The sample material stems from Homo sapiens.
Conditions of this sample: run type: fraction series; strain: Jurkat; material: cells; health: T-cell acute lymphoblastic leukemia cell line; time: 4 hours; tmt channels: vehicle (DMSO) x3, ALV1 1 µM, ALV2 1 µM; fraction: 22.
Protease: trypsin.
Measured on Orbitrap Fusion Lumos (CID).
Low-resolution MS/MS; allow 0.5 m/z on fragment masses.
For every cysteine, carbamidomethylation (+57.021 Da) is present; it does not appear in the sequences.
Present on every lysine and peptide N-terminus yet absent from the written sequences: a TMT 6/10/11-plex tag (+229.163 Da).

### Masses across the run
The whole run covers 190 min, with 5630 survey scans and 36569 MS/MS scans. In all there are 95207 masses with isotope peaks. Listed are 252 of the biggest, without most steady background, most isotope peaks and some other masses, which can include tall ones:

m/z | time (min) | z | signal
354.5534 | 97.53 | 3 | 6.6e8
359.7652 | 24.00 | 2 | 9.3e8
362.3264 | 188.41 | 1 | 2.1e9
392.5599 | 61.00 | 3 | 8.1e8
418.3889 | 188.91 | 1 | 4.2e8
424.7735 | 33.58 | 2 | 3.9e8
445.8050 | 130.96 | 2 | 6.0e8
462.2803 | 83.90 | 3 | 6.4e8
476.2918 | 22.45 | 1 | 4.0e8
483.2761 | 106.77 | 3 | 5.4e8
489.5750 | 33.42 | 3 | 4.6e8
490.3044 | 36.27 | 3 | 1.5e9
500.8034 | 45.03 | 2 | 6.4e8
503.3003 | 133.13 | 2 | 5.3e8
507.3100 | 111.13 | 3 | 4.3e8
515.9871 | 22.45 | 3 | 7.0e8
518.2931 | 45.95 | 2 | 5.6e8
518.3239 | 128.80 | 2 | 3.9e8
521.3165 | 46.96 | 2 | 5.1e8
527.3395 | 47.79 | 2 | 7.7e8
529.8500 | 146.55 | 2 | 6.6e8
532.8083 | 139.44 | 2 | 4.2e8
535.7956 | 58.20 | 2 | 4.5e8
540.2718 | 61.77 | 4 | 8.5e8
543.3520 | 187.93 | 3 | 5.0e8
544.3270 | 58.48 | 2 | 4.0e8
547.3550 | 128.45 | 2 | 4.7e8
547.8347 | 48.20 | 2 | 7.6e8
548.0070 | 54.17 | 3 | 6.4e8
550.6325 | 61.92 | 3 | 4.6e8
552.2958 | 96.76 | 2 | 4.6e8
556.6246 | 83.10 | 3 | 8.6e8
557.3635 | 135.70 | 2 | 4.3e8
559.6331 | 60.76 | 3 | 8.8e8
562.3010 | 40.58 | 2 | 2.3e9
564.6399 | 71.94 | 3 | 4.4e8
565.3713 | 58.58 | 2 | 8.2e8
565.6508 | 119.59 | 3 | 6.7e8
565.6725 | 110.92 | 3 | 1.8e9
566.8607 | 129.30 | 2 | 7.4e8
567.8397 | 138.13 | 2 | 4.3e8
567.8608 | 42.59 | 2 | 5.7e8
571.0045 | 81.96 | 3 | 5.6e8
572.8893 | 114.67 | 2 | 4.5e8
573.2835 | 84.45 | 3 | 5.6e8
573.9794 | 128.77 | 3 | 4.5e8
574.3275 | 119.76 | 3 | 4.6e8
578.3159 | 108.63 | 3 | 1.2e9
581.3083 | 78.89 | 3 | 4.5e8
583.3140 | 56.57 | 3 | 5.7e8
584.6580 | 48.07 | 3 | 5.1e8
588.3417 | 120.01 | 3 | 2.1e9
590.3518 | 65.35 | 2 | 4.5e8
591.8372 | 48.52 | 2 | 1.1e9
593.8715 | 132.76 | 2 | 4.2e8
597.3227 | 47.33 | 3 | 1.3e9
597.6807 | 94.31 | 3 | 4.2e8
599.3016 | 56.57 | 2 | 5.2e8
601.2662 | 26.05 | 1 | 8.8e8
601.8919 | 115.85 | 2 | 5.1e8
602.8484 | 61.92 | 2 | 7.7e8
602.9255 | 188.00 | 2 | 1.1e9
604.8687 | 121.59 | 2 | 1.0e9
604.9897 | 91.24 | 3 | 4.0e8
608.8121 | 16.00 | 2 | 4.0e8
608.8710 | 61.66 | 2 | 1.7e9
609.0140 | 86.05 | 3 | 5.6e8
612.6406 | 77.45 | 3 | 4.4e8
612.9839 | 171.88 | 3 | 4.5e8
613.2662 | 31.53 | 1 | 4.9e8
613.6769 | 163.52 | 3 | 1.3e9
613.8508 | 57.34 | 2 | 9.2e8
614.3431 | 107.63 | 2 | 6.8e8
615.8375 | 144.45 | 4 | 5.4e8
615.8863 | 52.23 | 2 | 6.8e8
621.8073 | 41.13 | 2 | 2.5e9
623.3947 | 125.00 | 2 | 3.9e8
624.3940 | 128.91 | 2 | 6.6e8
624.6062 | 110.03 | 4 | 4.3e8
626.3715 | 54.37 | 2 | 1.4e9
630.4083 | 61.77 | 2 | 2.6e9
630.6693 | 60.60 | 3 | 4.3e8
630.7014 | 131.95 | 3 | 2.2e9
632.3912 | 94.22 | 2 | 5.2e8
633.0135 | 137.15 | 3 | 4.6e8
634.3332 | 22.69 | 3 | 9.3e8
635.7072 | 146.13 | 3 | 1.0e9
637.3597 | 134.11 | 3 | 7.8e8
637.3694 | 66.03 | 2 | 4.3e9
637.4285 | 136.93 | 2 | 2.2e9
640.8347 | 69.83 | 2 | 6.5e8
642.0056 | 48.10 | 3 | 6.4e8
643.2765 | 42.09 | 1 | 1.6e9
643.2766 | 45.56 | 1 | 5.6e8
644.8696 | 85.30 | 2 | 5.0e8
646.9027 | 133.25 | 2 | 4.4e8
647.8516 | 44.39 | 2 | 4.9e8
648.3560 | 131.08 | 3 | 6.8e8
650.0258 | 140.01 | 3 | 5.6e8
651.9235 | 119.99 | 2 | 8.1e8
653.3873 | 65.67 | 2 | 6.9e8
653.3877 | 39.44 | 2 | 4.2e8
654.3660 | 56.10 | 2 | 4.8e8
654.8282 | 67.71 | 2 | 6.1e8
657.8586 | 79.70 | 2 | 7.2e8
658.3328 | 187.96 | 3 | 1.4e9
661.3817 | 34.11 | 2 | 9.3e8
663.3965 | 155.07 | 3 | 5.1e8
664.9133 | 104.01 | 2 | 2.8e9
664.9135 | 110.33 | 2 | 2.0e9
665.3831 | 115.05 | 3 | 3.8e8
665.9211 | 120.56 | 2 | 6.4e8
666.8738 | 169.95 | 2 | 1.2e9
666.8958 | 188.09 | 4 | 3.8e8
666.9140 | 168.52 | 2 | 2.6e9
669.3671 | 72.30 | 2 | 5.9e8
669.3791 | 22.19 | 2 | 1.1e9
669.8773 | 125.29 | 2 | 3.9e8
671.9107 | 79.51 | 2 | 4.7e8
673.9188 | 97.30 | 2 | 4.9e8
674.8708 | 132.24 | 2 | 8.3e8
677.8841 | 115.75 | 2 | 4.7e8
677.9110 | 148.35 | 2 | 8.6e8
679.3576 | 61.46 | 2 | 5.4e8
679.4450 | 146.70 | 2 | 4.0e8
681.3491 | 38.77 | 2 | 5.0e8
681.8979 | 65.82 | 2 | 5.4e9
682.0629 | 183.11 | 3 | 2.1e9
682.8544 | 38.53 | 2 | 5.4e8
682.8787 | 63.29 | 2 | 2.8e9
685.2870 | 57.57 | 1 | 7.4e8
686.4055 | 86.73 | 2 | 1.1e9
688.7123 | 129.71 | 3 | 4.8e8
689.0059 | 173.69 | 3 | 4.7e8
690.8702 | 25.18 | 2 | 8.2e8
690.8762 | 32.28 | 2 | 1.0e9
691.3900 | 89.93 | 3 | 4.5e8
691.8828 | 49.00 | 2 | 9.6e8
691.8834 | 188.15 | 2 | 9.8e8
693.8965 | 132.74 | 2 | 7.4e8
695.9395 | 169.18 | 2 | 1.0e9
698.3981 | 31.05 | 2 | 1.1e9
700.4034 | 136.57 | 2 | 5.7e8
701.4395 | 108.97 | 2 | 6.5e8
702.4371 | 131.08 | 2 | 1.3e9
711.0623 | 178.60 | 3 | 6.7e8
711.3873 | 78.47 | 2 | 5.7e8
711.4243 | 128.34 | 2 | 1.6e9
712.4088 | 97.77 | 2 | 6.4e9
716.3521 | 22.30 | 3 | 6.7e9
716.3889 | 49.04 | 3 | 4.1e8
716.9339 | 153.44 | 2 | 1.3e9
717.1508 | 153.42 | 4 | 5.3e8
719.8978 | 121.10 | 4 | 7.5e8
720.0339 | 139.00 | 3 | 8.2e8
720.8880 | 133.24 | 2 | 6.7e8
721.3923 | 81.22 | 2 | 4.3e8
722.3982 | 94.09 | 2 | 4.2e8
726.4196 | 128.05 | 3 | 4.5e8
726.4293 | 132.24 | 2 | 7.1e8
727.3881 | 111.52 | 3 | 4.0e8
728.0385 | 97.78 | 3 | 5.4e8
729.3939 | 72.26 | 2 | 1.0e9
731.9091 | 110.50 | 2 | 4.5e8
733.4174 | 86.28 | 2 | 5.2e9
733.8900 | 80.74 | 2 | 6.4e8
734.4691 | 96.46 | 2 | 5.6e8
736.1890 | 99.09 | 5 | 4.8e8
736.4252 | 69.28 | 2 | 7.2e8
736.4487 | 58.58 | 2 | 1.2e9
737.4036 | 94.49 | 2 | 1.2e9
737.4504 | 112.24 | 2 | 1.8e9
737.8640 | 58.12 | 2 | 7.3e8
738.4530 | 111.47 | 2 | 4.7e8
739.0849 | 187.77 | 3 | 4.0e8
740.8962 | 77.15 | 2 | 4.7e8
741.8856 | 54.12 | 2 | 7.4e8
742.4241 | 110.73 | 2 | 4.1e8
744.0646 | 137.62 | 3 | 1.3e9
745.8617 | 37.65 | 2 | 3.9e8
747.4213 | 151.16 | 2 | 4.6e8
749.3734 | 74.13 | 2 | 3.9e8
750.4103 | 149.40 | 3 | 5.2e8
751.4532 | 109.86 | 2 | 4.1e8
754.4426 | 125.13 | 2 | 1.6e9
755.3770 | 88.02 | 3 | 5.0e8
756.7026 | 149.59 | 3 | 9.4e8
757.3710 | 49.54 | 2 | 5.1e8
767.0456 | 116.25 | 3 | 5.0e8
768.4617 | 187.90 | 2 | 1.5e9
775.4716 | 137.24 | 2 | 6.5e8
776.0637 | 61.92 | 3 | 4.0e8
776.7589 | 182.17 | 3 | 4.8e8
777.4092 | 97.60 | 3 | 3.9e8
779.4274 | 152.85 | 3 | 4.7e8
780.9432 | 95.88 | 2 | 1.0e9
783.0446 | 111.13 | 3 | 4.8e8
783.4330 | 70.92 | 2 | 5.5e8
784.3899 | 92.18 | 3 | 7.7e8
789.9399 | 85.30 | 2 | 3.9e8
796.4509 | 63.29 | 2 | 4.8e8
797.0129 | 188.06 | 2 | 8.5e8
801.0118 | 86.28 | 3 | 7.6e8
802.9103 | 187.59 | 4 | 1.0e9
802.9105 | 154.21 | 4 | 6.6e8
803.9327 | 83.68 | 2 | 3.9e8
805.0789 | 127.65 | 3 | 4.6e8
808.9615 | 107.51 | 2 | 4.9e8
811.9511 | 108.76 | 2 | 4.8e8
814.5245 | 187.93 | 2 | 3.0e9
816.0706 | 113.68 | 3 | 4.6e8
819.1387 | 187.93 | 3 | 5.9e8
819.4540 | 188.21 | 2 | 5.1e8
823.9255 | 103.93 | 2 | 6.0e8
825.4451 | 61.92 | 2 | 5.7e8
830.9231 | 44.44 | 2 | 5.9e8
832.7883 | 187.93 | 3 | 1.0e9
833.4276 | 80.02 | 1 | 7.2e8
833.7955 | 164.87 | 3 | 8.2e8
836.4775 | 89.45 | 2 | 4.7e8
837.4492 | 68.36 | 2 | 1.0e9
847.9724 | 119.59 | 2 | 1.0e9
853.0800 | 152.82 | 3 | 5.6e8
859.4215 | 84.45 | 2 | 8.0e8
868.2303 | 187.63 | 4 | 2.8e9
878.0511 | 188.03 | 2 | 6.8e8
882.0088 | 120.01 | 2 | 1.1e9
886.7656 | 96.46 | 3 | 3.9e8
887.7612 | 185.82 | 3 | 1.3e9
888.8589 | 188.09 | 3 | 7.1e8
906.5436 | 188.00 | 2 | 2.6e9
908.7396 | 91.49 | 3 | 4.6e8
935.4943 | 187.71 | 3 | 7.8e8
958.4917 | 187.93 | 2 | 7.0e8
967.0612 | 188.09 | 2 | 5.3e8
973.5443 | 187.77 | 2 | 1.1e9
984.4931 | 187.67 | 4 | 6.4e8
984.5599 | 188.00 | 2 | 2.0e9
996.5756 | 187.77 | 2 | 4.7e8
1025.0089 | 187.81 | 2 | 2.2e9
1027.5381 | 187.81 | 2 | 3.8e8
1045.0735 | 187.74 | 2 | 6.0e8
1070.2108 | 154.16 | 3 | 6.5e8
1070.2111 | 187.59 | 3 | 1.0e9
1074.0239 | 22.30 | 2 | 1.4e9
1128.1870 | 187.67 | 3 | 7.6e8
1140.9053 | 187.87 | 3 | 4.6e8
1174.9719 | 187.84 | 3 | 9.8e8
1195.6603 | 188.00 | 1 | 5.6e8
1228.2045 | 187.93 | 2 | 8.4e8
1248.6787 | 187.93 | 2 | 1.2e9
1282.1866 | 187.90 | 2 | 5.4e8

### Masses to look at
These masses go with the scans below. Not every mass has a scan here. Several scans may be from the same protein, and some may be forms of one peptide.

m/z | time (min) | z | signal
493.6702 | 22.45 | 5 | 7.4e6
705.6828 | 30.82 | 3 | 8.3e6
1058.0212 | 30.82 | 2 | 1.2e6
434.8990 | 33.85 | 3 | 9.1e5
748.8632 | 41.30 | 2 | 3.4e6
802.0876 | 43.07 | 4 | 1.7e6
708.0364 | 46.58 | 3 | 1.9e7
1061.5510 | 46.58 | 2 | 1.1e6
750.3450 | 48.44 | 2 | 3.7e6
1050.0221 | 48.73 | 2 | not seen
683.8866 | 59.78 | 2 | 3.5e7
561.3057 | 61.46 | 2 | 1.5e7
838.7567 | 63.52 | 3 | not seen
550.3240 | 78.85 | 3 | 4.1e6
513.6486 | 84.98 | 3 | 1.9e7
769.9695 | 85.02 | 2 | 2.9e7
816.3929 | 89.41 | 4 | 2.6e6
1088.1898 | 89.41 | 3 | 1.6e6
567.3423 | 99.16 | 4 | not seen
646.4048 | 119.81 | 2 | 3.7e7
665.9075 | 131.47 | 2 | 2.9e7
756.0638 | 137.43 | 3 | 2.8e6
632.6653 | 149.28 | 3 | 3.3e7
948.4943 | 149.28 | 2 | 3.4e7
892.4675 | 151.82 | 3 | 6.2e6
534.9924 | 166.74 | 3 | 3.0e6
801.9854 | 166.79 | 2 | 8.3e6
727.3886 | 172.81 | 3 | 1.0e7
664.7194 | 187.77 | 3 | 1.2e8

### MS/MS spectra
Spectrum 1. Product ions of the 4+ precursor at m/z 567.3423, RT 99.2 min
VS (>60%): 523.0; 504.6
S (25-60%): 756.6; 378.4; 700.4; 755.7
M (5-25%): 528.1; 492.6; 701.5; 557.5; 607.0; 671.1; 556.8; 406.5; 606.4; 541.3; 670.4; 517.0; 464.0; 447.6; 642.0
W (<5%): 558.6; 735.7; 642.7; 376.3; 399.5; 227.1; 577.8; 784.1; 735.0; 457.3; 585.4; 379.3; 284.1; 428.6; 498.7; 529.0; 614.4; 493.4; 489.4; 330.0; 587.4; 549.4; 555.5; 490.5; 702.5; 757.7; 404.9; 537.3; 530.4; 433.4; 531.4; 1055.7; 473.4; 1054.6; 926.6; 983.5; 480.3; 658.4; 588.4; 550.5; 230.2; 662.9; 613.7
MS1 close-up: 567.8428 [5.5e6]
Matched peaks: 556.8 = y9++, 755.7 = y13++, 784.1 = y14++ +G, 523.0 = y14+++, 700.4 = b6, 577.8 = b11++, 642.0 = b13++ +AG, 735.0 = b14++ +W, 701.5 = b6 iso1
Possible identities:
1) AAAAVSGALGRAGWRLLQLR 0.90

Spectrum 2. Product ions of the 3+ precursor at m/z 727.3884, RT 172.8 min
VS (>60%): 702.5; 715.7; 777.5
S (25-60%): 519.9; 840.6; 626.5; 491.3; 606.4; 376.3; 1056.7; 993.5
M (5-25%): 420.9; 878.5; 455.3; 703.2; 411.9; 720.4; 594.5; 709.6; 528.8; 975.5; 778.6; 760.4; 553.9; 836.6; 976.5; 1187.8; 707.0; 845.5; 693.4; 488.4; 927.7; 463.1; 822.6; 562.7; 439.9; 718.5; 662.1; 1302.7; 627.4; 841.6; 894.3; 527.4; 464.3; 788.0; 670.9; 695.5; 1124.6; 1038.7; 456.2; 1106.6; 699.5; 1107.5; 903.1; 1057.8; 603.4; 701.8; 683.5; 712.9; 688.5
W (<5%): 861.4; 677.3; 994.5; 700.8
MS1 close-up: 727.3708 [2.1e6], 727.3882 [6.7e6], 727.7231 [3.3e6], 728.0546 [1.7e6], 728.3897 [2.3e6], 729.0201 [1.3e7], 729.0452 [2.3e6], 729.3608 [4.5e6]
Matched peaks: 376.3 = y1 +K, 491.3 = y2 +D, 606.4 = y3 +D, 720.4 = y4 +N, 777.5 = y5 +G, 878.5 = y6 +T, 439.9 = y6++, 993.5 = y7 +D, 1124.6 = y8 +M, 562.7 = y8++, 670.9 = y10++ +SE, 527.4 = b3 +ILA, 626.5 = b4 +V, 840.6 = b6 +TI, 927.7 = b7 +S, 1056.7 = b8 +E, 528.8 = b8++, 1187.8 = b9 +M, 594.5 = b9++, 1302.7 = b10 +D, 702.5 = b11++ +T, 788.0 = b13++ +GN, 845.5 = b14++ +D, 903.1 = b15++ +D, 760.4 = y5-NH3, 861.4 = y6-NH3, 975.5 = y7-H2O, 1106.6 = y8-H2O, 553.9 = y8-H2O++, 718.5 = y11-H2O++, 709.6 = b5-H2O, 822.6 = b6-H2O, 1038.7 = b8-H2O, 519.9 = b8-H2O++, 693.4 = b11-H2O++, 836.6 = b14-H2O++, 699.5 = a5, 778.6 = y5 iso1, 841.6 = b6 iso1, 994.5 = y7 iso1, 1057.8 = b8 iso1
Possible identities:
1) ILAVTISEMDTGNDDK 0.99

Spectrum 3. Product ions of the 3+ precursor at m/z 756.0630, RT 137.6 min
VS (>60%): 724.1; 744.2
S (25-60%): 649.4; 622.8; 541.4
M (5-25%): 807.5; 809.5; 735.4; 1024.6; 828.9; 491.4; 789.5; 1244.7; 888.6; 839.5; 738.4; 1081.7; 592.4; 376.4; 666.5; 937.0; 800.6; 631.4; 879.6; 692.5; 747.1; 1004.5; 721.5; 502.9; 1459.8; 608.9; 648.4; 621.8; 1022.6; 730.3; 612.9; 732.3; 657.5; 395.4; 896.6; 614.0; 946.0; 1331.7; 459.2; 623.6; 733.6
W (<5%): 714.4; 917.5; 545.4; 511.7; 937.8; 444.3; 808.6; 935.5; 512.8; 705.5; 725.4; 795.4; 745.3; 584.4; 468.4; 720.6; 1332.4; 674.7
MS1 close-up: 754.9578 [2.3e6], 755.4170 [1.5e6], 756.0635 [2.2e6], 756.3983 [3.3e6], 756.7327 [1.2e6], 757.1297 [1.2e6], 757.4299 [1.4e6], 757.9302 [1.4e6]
Matched peaks: 376.4 = y1 +K, 491.4 = y2 +D, 592.4 = y3 +T, 649.4 = y4 +G, 807.5 = y6 +GT, 935.5 = y7 +Q, 468.4 = y7++, 1022.6 = y8 +S, 511.7 = y8++, 621.8 = y10++ +GY, 714.4 = y12++ +GQ, 444.3 = b2 +TL, 545.4 = b3 +T, 692.5 = b4 +F, 839.5 = b5 +F, 896.6 = b6 +G, 1024.6 = b7 +Q, 1081.7 = b8 +G, 541.4 = b8++, 1244.7 = b9 +Y, 622.8 = b9++, 1331.7 = b10 +S, 666.5 = b10++, 1459.8 = b11 +Q, 730.3 = b11++, 809.5 = b13++ +GT, 888.6 = b15++ +GT, 946.0 = b16++ +D, 631.4 = y4-H2O, 789.5 = y6-H2O, 917.5 = y7-H2O, 502.9 = y8-H2O++, 584.4 = y9-H2O++, 612.9 = y10-H2O++, 705.5 = y12-H2O++, 657.5 = b10-H2O++, 721.5 = b11-H2O++, 800.6 = b13-H2O++, 828.9 = b14-H2O++, 937.0 = b16-H2O++, 879.6 = b15-H2O++ or b6-NH3, 808.6 = y6 iso1
Possible identities:
1) TLTFFGQGYSQGTGTDK 0.99

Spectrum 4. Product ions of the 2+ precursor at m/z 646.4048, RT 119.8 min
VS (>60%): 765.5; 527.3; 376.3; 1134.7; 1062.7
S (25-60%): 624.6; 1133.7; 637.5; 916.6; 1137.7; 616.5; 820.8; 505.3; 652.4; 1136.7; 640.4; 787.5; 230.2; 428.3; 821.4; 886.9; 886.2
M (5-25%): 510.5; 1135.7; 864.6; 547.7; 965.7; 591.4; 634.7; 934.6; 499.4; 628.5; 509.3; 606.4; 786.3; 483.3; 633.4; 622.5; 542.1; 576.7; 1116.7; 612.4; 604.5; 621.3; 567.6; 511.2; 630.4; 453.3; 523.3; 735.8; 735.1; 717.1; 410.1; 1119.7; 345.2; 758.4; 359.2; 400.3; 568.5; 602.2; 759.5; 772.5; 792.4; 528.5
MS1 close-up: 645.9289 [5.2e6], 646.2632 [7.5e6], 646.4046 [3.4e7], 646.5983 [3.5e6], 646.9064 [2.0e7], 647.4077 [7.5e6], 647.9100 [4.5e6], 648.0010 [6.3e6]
Matched peaks: 376.3 = y1 +K, 505.3 = y2 +E, 652.4 = y3 +F, 765.5 = y4 +L, 864.6 = y5 +V, 965.7 = y6 +T, 483.3 = y6++, 428.3 = b2 +PT, 527.3 = b3 +V, 640.4 = b4 +L, 787.5 = b5 +F, 916.6 = b6 +E, 359.2 = y1-NH3, 509.3 = b3-H2O, 622.5 = b4-H2O, 400.3 = a2, 499.4 = a3, 637.5 = prec-H2O++, 528.5 = b3 iso1
Possible identities:
1) PTVLFEK 0.99

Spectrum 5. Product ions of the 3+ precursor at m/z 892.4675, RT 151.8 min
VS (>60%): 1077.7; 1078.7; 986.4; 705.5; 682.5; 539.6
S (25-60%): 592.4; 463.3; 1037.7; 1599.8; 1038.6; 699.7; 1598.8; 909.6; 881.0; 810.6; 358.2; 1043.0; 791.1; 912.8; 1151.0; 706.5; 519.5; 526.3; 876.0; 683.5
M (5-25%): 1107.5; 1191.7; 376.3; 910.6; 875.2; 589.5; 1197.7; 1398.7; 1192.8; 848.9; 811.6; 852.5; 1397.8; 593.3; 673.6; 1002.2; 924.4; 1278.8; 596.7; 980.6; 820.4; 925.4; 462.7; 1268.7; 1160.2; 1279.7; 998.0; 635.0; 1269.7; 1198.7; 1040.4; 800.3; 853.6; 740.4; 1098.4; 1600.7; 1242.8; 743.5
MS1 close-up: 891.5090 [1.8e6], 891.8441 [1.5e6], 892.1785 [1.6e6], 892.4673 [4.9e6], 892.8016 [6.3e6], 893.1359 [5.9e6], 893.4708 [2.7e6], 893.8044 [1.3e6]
Matched peaks: 376.3 = y1 +K, 463.3 = y2 +S, 592.4 = y3 +E, 705.5 = y4 +L, 852.5 = y5 +F, 909.6 = y6 +G, 980.6 = y7 +A, 1077.7 = y8 +P, 539.6 = y8++, 1191.7 = y9 +N, 596.7 = y9++, 1278.8 = y10 +S, 998.0 = y18++, 358.2 = b1 +Q, 526.3 = b3 +PA, 682.5 = b5 +GV, 810.6 = b7 +GA, 1037.7 = b10 +GGL, 519.5 = b10++, 1197.7 = b11 +C, 1268.7 = b12 +A, 635.0 = b12++, 1397.8 = b13 +E, 699.7 = b13++, 1598.8 = b15 +SN, 800.3 = b15++, 848.9 = b16++ +P, 912.8 = b18++ +AG, 986.4 = b19++ +F, 1043.0 = b20++ +L, 1107.5 = b21++ +E, 1151.0 = b22++ +S, 791.1 = b15-H2O++, 875.2 = b17-H2O++, 924.4 = b9 or y16-H2O++, 593.3 = y3 iso1, 683.5 = b5 iso1, 706.5 = y4 iso1, 811.6 = b7 iso1, 853.6 = y5 iso1, 910.6 = y6 iso1, 1192.8 = y9 iso1, 1198.7 = b11 iso1, 1269.7 = b12 iso1, 1279.7 = y10 iso1, 1599.8 = b15 iso1
Possible identities:
1) QPAGVGAGGLCAESNPAGFLESK 0.99

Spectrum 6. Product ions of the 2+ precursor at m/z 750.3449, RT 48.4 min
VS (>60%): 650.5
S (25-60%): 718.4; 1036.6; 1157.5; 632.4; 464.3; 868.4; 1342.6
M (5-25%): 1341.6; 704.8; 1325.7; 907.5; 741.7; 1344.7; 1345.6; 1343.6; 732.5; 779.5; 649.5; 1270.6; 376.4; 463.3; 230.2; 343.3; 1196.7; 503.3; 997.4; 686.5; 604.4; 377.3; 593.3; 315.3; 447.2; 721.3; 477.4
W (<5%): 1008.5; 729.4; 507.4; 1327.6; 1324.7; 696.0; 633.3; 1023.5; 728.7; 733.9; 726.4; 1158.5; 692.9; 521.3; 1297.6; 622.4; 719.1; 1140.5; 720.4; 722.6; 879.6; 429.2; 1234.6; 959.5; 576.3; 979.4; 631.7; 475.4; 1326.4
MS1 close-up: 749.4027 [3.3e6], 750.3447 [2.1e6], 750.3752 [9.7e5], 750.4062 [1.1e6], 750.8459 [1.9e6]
Matched peaks: 464.3 = y3 +CER, 593.3 = y4 +E, 721.3 = y5 +Q, 868.4 = y6 +F, 997.4 = y7 +E, 1157.5 = y8 +C, 343.3 = b1 +L, 503.3 = b2 +C, 632.4 = b3 +E, 779.5 = b4 +F, 907.5 = b5 +Q, 1036.6 = b6 +E, 1196.7 = b7 +C, 1325.7 = b8 +E, 447.2 = y3-NH3, 576.3 = y4-NH3, 979.4 = y7-H2O, 1140.5 = y8-NH3, 315.3 = a1, 475.4 = a2, 604.4 = a3, 879.6 = a5, 741.7 = prec-H2O++, 633.3 = b3 iso1, 1158.5 = y8 iso1
Possible identities:
1) LCEFQECER 0.99

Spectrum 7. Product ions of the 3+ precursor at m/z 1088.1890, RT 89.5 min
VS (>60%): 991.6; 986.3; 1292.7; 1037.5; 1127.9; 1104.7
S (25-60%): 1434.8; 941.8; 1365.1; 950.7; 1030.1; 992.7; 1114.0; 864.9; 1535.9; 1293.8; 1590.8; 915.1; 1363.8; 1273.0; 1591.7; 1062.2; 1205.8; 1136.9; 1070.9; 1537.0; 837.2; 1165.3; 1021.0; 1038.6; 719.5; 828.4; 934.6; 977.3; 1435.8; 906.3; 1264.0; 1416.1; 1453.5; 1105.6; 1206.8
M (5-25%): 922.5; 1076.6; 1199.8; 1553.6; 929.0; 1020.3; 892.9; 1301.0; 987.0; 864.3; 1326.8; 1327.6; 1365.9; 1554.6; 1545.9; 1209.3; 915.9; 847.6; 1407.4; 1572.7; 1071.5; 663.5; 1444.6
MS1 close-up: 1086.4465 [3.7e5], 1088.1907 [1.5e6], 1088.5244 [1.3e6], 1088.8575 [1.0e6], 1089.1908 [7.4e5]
Matched peaks: 719.5 = y5, 847.6 = y6 +Q, 934.6 = y7 +S, 991.6 = y8 +G, 1104.7 = y9 +L, 1205.8 = y10 +T, 1292.7 = y11 +S, 1363.8 = y12 +A, 1434.8 = y13 +A, 1535.9 = y14 +T, 837.2 = y15++ +H, 1114.0 = y19++, 1453.5 = y25++, 663.5 = b4, 922.5 = b6 +CV, 1037.5 = b7 +D, 1326.8 = b9 +CE, 1590.8 = b11 +TY, 915.1 = b13++ +HT, 950.7 = b14++ +A, 986.3 = b15++ +A, 1136.9 = b18++ +STL, 1165.3 = b19++ +G, 1273.0 = b21++ +SQ, 1365.1 = b23++ +GQ, 1572.7 = b11-H2O, 1199.8 = b20-H2O++, 1301.0 = y22++ or b22++, 992.7 = y8 iso1, 1038.6 = b7 iso1, 1105.6 = y9 iso1, 1206.8 = y10 iso1, 1293.8 = y11 iso1, 1435.8 = y13 iso1, 1537.0 = y14 iso1, 1591.7 = b11 iso1
Possible identities:
1) QGTFCVDCETYHTAASTLGSQGQTGK 0.99

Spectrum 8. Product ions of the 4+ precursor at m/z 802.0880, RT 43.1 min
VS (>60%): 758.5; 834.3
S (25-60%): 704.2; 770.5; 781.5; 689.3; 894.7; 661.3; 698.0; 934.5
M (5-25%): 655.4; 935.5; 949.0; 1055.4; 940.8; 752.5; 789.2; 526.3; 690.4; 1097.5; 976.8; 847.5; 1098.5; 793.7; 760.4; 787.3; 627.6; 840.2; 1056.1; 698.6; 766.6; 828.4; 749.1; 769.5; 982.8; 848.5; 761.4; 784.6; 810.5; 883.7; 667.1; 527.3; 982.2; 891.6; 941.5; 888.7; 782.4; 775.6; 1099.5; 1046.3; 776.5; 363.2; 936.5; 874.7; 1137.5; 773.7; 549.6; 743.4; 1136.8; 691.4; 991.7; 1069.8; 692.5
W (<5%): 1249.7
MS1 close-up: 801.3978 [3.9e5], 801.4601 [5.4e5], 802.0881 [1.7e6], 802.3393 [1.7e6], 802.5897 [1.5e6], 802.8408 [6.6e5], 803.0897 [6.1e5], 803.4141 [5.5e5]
Matched peaks: 363.2 = y3 +TSR, 526.3 = y4 +Y, 689.3 = y5 +Y, 760.4 = y6 +A, 847.5 = y7 +S, 934.5 = y8 +S, 1097.5 = y9 +Y, 667.1 = b9++, 883.7 = b12++ +CSW, 940.8 = b13++ +N, 627.6 = b13+++, 661.3 = b14+++ +T, 1055.4 = b15++ +Q, 1136.8 = b16++ +Y, 787.3 = b17+++ +S, 743.4 = y6-NH3, 698.0 = b10-H3PO4++, 834.3 = b12-H3PO4++, 527.3 = y4 iso1, 690.4 = y5 iso1, 848.5 = y7 iso1, 935.5 = y8 iso1, 1098.5 = y9 iso1
Possible identities:
1) S(ph)HSDNDRPNCSWNTQYSSAYYTSR 0.40
2) SHS(ph)DNDRPNCSWNTQYSSAYYTSR 0.35
3) SHSDNDRPNCS(ph)WNTQYSSAYYTSR 0.15
These differ only in where the modification sits.

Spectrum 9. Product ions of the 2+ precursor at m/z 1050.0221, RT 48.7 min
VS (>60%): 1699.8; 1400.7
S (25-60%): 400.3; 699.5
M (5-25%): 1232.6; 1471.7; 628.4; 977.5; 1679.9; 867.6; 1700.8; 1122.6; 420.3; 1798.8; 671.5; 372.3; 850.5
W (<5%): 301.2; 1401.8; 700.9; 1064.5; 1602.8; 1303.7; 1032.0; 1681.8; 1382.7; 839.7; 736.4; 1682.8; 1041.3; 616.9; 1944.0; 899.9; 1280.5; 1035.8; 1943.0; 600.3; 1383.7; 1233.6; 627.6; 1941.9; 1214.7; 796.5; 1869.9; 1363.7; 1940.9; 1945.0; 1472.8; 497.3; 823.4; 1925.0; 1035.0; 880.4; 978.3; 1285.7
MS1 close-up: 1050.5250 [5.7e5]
Matched peaks: 420.3 = y4, 823.4 = y8, 880.4 = y9 +G, 977.5 = y10 +P, 1064.5 = y11 +S, 1232.6 = y13 +PA, 616.9 = y13++, 1303.7 = y14 +A, 1400.7 = y15 +P, 700.9 = y15++, 1471.7 = y16 +A, 1602.8 = y17 +M, 1699.8 = y18 +P, 1798.8 = y19 +V, 899.9 = y19++, 301.2 = b1 +A, 400.3 = b2 +V, 497.3 = b3 +P, 628.4 = b4 +M, 699.5 = b5 +A, 796.5 = b6 +P, 867.6 = b7 +A, 1035.8 = b9 +PA, 1122.6 = b10 +S, 1363.7 = b13 +PGS, 1679.9 = b16 +SND, 1925.0 = b19 +SSA, 1382.7 = y15-H2O, 1681.8 = y18-H2O, 372.3 = a2, 671.5 = a5, 839.7 = a7, 978.3 = y10 iso1, 1233.6 = y13 iso1, 1401.8 = y15 iso1, 1472.8 = y16 iso1, 1700.8 = y18 iso1
Possible identities:
1) AVPMAPAPASPGSSNDSSAR 0.99

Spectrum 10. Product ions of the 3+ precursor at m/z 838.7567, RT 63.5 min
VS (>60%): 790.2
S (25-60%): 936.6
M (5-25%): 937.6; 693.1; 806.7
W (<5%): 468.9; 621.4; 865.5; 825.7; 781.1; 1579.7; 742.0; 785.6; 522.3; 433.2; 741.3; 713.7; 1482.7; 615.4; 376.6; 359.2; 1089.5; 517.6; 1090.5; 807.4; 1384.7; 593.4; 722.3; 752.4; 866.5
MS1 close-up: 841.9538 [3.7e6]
Matched peaks: 1089.5 = y10, 1384.7 = y13 +PPT, 693.1 = y13++, 825.7 = y16++ +APP, 615.4 = b4, 865.5 = b6 +HL, 936.6 = b7 +A, 468.9 = b7++, 1579.7 = b14, 781.1 = y15-H2O++, 790.2 = y15++ or b14++, 866.5 = b6 iso1, 937.6 = b7 iso1
Possible identities:
1) SGLQHLAPPPPTPGAPCSESER 0.90

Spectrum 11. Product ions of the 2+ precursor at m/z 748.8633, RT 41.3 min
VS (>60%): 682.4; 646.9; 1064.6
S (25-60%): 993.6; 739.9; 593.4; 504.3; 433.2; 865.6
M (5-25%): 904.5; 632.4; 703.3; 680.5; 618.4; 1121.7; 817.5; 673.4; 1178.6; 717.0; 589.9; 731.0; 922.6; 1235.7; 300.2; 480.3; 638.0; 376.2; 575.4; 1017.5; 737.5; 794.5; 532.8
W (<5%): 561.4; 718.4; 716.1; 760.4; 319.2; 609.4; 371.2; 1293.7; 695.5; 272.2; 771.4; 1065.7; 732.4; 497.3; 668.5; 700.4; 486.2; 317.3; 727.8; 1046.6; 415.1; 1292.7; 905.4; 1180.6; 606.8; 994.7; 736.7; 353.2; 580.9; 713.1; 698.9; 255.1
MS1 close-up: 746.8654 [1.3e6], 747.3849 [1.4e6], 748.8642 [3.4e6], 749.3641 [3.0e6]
Matched peaks: 319.2 = y4, 376.2 = y5 +G, 433.2 = y6 +G, 504.3 = y7 +A, 632.4 = y9 +GA, 703.3 = y10 +A, 760.4 = y11 +G, 817.5 = y12 +G, 904.5 = y13 +S, 1017.5 = y14 +L, 317.3 = b1 +S, 480.3 = b2 +Y, 593.4 = b3 +L, 680.5 = b4 +S, 737.5 = b5 +G, 794.5 = b6 +G, 865.6 = b7 +A, 922.6 = b8 +G, 993.6 = b9 +A, 1064.6 = b10 +A, 1121.7 = b11 +G, 1178.6 = b12 +G, 1235.7 = b13 +G, 1292.7 = b14 +G, 1046.6 = b10-H2O, 739.9 = prec-H2O++, 905.4 = y13 iso1, 994.7 = b9 iso1, 1065.7 = b10 iso1
Possible identities:
1) SYLSGGAGAAGGGGAD 0.99

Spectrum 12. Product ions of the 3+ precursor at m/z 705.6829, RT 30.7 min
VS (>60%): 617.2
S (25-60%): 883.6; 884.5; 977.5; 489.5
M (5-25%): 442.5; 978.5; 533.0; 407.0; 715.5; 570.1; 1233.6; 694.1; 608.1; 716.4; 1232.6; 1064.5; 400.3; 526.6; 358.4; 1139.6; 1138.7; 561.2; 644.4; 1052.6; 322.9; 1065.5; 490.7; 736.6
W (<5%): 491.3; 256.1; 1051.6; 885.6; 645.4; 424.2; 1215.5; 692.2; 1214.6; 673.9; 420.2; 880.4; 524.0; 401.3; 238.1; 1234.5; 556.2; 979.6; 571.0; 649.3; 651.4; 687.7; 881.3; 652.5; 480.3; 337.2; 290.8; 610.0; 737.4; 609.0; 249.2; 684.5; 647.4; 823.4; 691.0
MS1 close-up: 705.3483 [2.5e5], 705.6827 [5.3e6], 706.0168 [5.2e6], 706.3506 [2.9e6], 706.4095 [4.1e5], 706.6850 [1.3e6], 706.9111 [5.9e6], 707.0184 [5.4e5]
Relative to scan 9, the neutral mass is about 16.00 Da heavier. Recurring here: that scan's b2, y4, y8, y9, y10, y11, y13 and y13++. Moved by the same mass: that scan's b4 to 644.4, b5 to 715.5, b7 to 883.6, b9 to 1051.6, b10 to 1138.7.
Matched peaks: 420.2 = y4, 649.3 = y6 +ND, 823.4 = y8 +SS, 880.4 = y9 +G, 977.5 = y10 +P, 489.5 = y10++, 1064.5 = y11 +S, 533.0 = y11++, 1232.6 = y13 +PA, 617.2 = y13++, 736.6 = y16++ +APA, 400.3 = b2 +AV, 644.4 = b4 +PM(ox), 715.5 = b5 +A, 407.0 = b6++ +P, 883.6 = b7 +A, 442.5 = b7++, 1051.6 = b9 +PA, 526.6 = b9++, 1138.7 = b10 +S, 570.1 = b10++, 524.0 = y11-H2O++, 1214.6 = y13-H2O, 608.1 = y13-H2O++, 401.3 = b2 iso1, 645.4 = b4 iso1, 881.3 = y9 iso1, 1065.5 = y11 iso1
Possible identities:
1) AVPM(ox)APAPASPGSSNDSSAR 0.99

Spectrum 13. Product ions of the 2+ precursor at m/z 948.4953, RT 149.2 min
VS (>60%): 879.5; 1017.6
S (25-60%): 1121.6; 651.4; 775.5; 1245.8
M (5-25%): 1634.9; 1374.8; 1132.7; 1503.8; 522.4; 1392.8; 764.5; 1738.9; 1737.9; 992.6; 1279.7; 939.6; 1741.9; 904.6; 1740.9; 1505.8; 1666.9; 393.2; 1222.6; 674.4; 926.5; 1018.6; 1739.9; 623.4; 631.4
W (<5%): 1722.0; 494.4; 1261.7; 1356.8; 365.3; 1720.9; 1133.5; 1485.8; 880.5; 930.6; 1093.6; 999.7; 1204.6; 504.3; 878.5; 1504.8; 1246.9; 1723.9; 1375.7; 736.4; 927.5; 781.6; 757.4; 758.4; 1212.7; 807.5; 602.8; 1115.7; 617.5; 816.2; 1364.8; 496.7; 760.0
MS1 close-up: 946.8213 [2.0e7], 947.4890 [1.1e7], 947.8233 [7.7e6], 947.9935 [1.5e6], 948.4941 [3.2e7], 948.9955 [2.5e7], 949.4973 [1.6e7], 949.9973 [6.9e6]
Matched peaks: 617.5 = y5, 674.4 = y6 +G, 775.5 = y7 +T, 904.6 = y8 +E, 1017.6 = y9 +L, 1132.7 = y10 +D, 1245.8 = y11 +I, 1374.8 = y12 +E, 1503.8 = y13 +E, 393.2 = b1 +Y, 522.4 = b2 +E, 651.4 = b3 +E, 764.5 = b4 +I, 879.5 = b5 +D, 992.6 = b6 +L, 1121.6 = b7 +E, 1222.6 = b8 +T, 1279.7 = b9 +G, 1392.8 = b10 +I, 1505.8 = b11 +L, 1634.9 = b12 +E, 1722.0 = b13 +S, 757.4 = y7-H2O, 999.7 = y9-H2O, 1115.7 = y10-NH3, 1356.8 = y12-H2O, 1485.8 = y13-H2O, 1204.6 = b8-H2O, 1261.7 = b9-H2O, 365.3 = a1, 494.4 = a2, 736.4 = a4, 1093.6 = a7, 939.6 = prec-H2O++, 880.5 = b5 iso1, 1018.6 = y9 iso1, 1133.5 = y10 iso1, 1246.9 = y11 iso1, 1375.7 = y12 iso1, 1504.8 = y13 iso1
Possible identities:
1) YEEIDLETGILESR 0.99

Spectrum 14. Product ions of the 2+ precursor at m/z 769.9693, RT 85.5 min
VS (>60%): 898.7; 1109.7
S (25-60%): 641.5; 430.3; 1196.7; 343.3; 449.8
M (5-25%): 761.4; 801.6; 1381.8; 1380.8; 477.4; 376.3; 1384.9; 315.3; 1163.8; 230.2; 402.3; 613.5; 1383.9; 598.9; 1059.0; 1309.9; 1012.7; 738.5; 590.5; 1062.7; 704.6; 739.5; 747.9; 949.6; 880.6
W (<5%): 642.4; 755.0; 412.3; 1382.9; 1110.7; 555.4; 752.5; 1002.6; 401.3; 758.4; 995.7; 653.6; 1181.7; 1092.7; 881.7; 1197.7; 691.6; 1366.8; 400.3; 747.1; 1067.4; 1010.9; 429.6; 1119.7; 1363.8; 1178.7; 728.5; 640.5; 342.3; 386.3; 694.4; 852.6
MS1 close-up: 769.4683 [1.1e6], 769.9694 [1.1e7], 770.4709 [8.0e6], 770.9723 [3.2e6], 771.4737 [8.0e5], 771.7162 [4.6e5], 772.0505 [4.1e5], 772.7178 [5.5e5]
Matched peaks: 376.3 = y1 +K, 477.4 = y2 +T, 590.5 = y3 +L, 704.6 = y4 +N, 801.6 = y5 +P, 401.3 = y5++, 898.7 = y6 +P, 449.8 = y6++, 1012.7 = y7 +N, 1109.7 = y8 +P, 555.4 = y8++, 1196.7 = y9 +S, 598.9 = y9++, 343.3 = b1 +L, 430.3 = b2 +S, 641.5 = b4 +PN, 738.5 = b5 +P, 949.6 = b7 +PN, 1062.7 = b8 +L, 1163.8 = b9 +T, 880.6 = y6-H2O, 995.7 = y7-NH3, 1092.7 = y8-NH3, 1178.7 = y9-H2O, 412.3 = b2-H2O, 315.3 = a1, 402.3 = a2, 613.5 = a4, 642.4 = b4 iso1, 1110.7 = y8 iso1, 1197.7 = y9 iso1
Possible identities:
1) LSPNPPNLTK 0.99

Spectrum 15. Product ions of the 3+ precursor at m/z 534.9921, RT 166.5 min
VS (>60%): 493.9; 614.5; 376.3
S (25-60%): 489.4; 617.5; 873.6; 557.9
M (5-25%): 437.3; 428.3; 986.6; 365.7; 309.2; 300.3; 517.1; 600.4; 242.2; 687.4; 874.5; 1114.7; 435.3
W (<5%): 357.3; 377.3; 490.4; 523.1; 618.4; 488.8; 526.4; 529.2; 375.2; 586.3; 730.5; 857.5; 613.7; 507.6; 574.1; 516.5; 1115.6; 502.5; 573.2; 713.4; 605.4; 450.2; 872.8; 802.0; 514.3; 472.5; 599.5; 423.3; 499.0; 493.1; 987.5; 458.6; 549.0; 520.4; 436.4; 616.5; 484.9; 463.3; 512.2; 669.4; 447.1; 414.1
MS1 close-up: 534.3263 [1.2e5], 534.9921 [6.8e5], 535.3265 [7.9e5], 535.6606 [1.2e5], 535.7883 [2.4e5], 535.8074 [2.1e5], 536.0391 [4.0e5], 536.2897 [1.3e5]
Matched peaks: 376.3 = y1 +K, 489.4 = y2 +I, 617.5 = y3 +Q, 309.2 = y3++, 730.5 = y4 +L, 365.7 = y4++, 687.4 = b5, 873.6 = b6 +W, 437.3 = b6++, 986.6 = b7 +L, 493.9 = b7++, 1114.7 = b8 +Q, 557.9 = b8++, 614.5 = b9++ +I, 600.4 = y3-NH3, 428.3 = b6-H2O++, 529.2 = prec-H2O+++, 377.3 = y1 iso1, 490.4 = y2 iso1, 618.4 = y3 iso1, 874.5 = b6 iso1, 987.5 = b7 iso1, 1115.6 = b8 iso1
Possible identities:
1) ALGDTWLQIK 0.99

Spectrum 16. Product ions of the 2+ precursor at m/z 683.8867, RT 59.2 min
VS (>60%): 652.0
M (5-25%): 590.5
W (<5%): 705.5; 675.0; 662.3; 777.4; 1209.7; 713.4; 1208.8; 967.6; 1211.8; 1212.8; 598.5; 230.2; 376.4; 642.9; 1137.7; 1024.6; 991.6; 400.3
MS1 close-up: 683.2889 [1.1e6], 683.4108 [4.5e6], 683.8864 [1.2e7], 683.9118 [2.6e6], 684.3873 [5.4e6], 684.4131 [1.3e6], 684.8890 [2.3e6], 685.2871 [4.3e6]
Matched peaks: 376.4 = y1 +K, 590.5 = y3 +LT, 705.5 = y4 +D, 400.3 = b2 +LG, 662.3 = b4 +M(ox)D, 777.4 = b5 +D, 991.6 = b7 +LT, 675.0 = prec-H2O++
Possible identities:
1) LGM(ox)DDLTK 0.90

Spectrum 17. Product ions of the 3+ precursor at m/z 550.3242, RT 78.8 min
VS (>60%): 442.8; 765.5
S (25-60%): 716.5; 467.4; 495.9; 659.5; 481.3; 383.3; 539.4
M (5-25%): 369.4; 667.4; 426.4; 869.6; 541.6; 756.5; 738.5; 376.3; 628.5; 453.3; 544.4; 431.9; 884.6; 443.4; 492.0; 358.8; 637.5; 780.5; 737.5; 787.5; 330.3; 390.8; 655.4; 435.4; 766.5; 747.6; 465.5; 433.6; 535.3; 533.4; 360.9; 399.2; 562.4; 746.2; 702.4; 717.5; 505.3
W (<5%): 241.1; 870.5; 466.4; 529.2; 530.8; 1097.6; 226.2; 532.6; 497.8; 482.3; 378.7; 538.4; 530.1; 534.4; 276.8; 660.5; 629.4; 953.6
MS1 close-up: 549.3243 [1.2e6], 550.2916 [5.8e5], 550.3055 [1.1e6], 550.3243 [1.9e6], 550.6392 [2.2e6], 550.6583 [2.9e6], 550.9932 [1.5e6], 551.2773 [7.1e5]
Matched peaks: 376.3 = y1 +K, 505.3 = y2 +E, 562.4 = y3 +G, 659.5 = y4 +P, 330.3 = y4++, 716.5 = y5 +G, 358.8 = y5++, 787.5 = y6 +A, 884.6 = y7 +P, 442.8 = y7++, 628.5 = b3 +LVW, 765.5 = b4 +H, 383.3 = b4++, 431.9 = b5++ +P, 467.4 = b6++ +A, 495.9 = b7++ +G, 637.5 = b10++ +PGE, 535.3 = b8-H2O++, 737.5 = a4, 629.4 = b3 iso1, 660.5 = y4 iso1, 717.5 = y5 iso1, 766.5 = b4 iso1
Possible identities:
1) LVWHPAGPGEK 0.99

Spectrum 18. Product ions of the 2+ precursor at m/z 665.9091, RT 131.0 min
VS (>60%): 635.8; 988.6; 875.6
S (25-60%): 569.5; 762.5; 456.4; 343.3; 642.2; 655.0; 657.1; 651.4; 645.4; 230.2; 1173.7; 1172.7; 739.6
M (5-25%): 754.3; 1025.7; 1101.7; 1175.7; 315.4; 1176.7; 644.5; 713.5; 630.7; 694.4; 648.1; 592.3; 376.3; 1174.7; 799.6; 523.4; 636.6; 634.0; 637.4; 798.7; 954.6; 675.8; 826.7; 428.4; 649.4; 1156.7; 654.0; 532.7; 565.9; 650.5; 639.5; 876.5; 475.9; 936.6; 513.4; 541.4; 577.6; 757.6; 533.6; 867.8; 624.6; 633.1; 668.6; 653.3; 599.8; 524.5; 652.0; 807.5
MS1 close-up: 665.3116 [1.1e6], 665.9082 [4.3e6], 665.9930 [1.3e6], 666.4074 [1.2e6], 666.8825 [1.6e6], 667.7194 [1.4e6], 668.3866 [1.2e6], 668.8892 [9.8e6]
Matched peaks: 592.3 = y5, 762.5 = y7 +VA, 875.6 = y8 +I, 988.6 = y9 +I, 343.3 = b1 +L, 456.4 = b2 +I, 569.5 = b3 +I, 668.6 = b4 +V, 739.6 = b5 +A, 826.7 = b6 +S, 954.6 = b7 +Q, 1025.7 = b8 +A, 1156.7 = b9 +M, 936.6 = b7-H2O, 315.4 = a1, 428.4 = a2, 541.4 = a3, 657.1 = prec-H2O++, 876.5 = y8 iso1
Possible identities:
1) LIIVASQAMR 0.99

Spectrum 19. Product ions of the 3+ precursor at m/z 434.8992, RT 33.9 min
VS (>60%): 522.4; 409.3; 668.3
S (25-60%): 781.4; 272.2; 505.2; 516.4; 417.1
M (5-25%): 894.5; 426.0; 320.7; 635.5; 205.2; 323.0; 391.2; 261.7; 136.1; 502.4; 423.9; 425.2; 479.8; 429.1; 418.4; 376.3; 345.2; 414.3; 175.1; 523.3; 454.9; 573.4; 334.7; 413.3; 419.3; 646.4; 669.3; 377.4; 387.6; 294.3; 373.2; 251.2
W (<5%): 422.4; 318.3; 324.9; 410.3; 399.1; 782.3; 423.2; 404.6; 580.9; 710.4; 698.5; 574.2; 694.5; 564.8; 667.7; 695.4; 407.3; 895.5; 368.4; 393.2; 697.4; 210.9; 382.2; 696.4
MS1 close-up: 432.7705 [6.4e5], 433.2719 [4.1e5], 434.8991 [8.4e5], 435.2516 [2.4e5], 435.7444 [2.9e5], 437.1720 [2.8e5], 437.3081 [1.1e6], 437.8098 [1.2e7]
Matched peaks: 175.1 = y1 +R, 272.2 = y2 +P, 409.3 = y3 +H, 205.2 = y3++, 522.4 = y4 +L, 261.7 = y4++, 635.5 = y5 +L, 318.3 = y5++, 479.8 = y7++ +CY, 345.2 = b1 +D, 505.2 = b2 +C, 668.3 = b3 +Y, 781.4 = b4 +L, 894.5 = b5 +L, 516.4 = b6++ +H, 391.2 = b4++ or y3-H2O, 429.1 = prec-H2O+++, 136.1 = imm(Y), 410.3 = y3 iso1, 523.3 = y4 iso1, 669.3 = b3 iso1, 782.3 = b4 iso1, 895.5 = b5 iso1
Possible identities:
1) DCYLLHPR 0.99

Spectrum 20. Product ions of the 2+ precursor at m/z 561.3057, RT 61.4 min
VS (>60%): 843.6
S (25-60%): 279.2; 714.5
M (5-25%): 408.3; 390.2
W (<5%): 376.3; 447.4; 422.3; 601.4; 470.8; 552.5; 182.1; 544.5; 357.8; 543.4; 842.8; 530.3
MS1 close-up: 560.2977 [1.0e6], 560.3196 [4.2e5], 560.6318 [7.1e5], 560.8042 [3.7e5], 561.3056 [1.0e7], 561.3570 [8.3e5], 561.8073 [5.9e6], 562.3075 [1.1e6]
Matched peaks: 182.1 = y1 +Y, 279.2 = y2 +P, 408.3 = y3 +E, 530.3 = b3 +TAQ, 601.4 = b4 +A, 714.5 = b5 +I, 843.6 = b6 +E, 390.2 = y3-H2O, 552.5 = prec-H2O++
Possible identities:
1) TAQAIEPY 0.99

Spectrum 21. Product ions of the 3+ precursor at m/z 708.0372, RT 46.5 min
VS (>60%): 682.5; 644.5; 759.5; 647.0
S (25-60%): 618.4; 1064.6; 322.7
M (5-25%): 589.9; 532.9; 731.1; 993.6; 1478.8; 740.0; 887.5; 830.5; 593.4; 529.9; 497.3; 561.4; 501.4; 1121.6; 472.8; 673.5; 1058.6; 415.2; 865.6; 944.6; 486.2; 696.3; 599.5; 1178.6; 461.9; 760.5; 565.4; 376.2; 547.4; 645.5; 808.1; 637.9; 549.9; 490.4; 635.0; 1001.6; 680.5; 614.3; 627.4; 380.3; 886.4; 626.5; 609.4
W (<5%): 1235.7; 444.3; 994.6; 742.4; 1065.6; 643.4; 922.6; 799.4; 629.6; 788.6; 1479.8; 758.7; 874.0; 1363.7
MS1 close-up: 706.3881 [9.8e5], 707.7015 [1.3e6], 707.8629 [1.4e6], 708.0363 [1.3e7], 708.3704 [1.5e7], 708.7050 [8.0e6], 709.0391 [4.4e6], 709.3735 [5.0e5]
Compared with scan 11, the neutral mass is about 625.38 Da heavier. Recurring here: that scan's b4, b7, b8, b9, b10, b11, b12 and b13. Shifted by that mass: scan 11's y4 to 944.6 (y8 here), y5 to 1001.6 (y9 here), y6 to 1058.6 (y10 here).
Matched peaks: 376.2 = y1 +K, 490.4 = y2 +N, 547.4 = y3 +G, 644.5 = y4 +P, 322.7 = y4++, 759.5 = y5 +D, 380.3 = y5++, 830.5 = y6 +A, 887.5 = y7 +G, 444.3 = y7++, 944.6 = y8 +G, 472.8 = y8++, 1001.6 = y9 +G, 501.4 = y9++, 1058.6 = y10 +G, 529.9 = y10++, 629.6 = y13++ +GAA, 593.4 = b3 +SYL, 680.5 = b4 +S, 865.6 = b7 +GGA, 922.6 = b8 +G, 461.9 = b8++, 993.6 = b9 +A, 1064.6 = b10 +A, 532.9 = b10++, 1121.6 = b11 +G, 561.4 = b11++, 1178.6 = b12 +G, 589.9 = b12++, 1235.7 = b13 +G, 618.4 = b13++, 647.0 = b14++ +G, 1363.7 = b15 +A, 682.5 = b15++, 1478.8 = b16 +D, 740.0 = b16++, 788.6 = b17++ +P, 874.0 = b19++ +GN, 626.5 = y4-H2O, 627.4 = y4-NH3, 742.4 = y5-NH3, 609.4 = b13-H2O++, 637.9 = b14-H2O++, 673.5 = b15-H2O++, 731.1 = b16-H2O++, 808.1 = b18-H2O++, 565.4 = y11++ or a3, 645.5 = y4 iso1, 760.5 = y5 iso1, 994.6 = b9 iso1, 1065.6 = b10 iso1, 1479.8 = b16 iso1
Possible identities:
1) SYLSGGAGAAGGGGADPGNK 0.99

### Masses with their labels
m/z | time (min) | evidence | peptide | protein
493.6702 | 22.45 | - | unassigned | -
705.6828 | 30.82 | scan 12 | AVPM(ox)APAPASPGSSNDSSAR | MAP1S
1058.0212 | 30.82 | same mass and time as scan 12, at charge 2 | AVPM(ox)APAPASPGSSNDSSAR | MAP1S
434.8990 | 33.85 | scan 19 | DCYLLHPR | TCTN3
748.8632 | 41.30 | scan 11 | SYLSGGAGAAGGGGAD | YY1
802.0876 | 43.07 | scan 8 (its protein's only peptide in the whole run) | S(ph)HSDNDRPNCSWNTQYSSAYYTSR (site uncertain) | SRSF10 (rests on one peptide)
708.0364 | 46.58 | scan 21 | SYLSGGAGAAGGGGADPGNK | YY1
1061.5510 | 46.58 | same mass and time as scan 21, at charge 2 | SYLSGGAGAAGGGGADPGNK | YY1
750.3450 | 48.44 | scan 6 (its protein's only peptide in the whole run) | LCEFQECER | ZNF562 (rests on one peptide)
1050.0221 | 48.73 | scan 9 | AVPMAPAPASPGSSNDSSAR | MAP1S
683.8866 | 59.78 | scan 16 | LGM(ox)DDLTK | PDS5B
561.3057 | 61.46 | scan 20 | TAQAIEPY | PDS5B
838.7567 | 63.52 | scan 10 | SGLQHLAPPPPTPGAPCSESER | DGKZ
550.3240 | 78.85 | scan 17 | LVWHPAGPGEK | MAP1S
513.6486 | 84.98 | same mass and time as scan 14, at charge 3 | LSPNPPNLTK | SMARCA4
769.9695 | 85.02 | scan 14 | LSPNPPNLTK | SMARCA4
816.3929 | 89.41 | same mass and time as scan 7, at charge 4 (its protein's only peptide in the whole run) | QGTFCVDCETYHTAASTLGSQGQTGK | MED20 (rests on one peptide)
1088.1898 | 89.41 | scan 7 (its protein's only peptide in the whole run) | QGTFCVDCETYHTAASTLGSQGQTGK | MED20 (rests on one peptide)
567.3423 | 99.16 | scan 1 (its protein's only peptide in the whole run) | AAAAVSGALGRAGWRLLQLR | COQ9 (rests on one peptide)
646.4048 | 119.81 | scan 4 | PTVLFEK | MAP1S
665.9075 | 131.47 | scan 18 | LIIVASQAMR | GTF3C1
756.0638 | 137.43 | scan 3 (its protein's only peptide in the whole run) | TLTFFGQGYSQGTGTDK | SCCPDH (rests on one peptide)
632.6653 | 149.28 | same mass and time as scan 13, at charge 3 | YEEIDLETGILESR | GTF3C1
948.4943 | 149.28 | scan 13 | YEEIDLETGILESR | GTF3C1
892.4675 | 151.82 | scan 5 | QPAGVGAGGLCAESNPAGFLESK | TCTN3
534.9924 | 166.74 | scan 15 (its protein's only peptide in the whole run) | ALGDTWLQIK | VGLL4 (rests on one peptide)
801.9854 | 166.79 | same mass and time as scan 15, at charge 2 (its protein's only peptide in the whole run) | ALGDTWLQIK | VGLL4 (rests on one peptide)
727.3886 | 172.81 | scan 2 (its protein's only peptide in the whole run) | ILAVTISEMDTGNDDK | TRPC4AP (or a close relative) (rests on one peptide)
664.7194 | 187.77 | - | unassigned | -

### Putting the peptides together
- Scans 4, 9, 12 and 17: 3 peptides of Microtubule-associated protein 1S (MAP1S, Q66K74). These scans cover residues 381-387, 416-426 and 750-769 of its 1059 residues.
- Scans 5 and 19: 2 peptides of Tectonic-3 (TCTN3, Q6NUS6). These scans cover residues 108-115 and 229-251 of its 607 residues.
- Scans 11 and 21: 2 peptides of Transcriptional repressor protein YY1 (YY1, P25490). These scans cover residues 184-203 of its 414 residues.
- Scans 13 and 18: 2 peptides of General transcription factor 3C polypeptide 1 (GTF3C1, Q12789). These scans cover residues 75-88 and 149-158 of its 2109 residues.
- Scans 16 and 20: 2 peptides of Sister chromatid cohesion protein PDS5 homolog B (PDS5B, Q9NTI5). These scans cover residues 225-232 and 1229-1236 of its 1447 residues.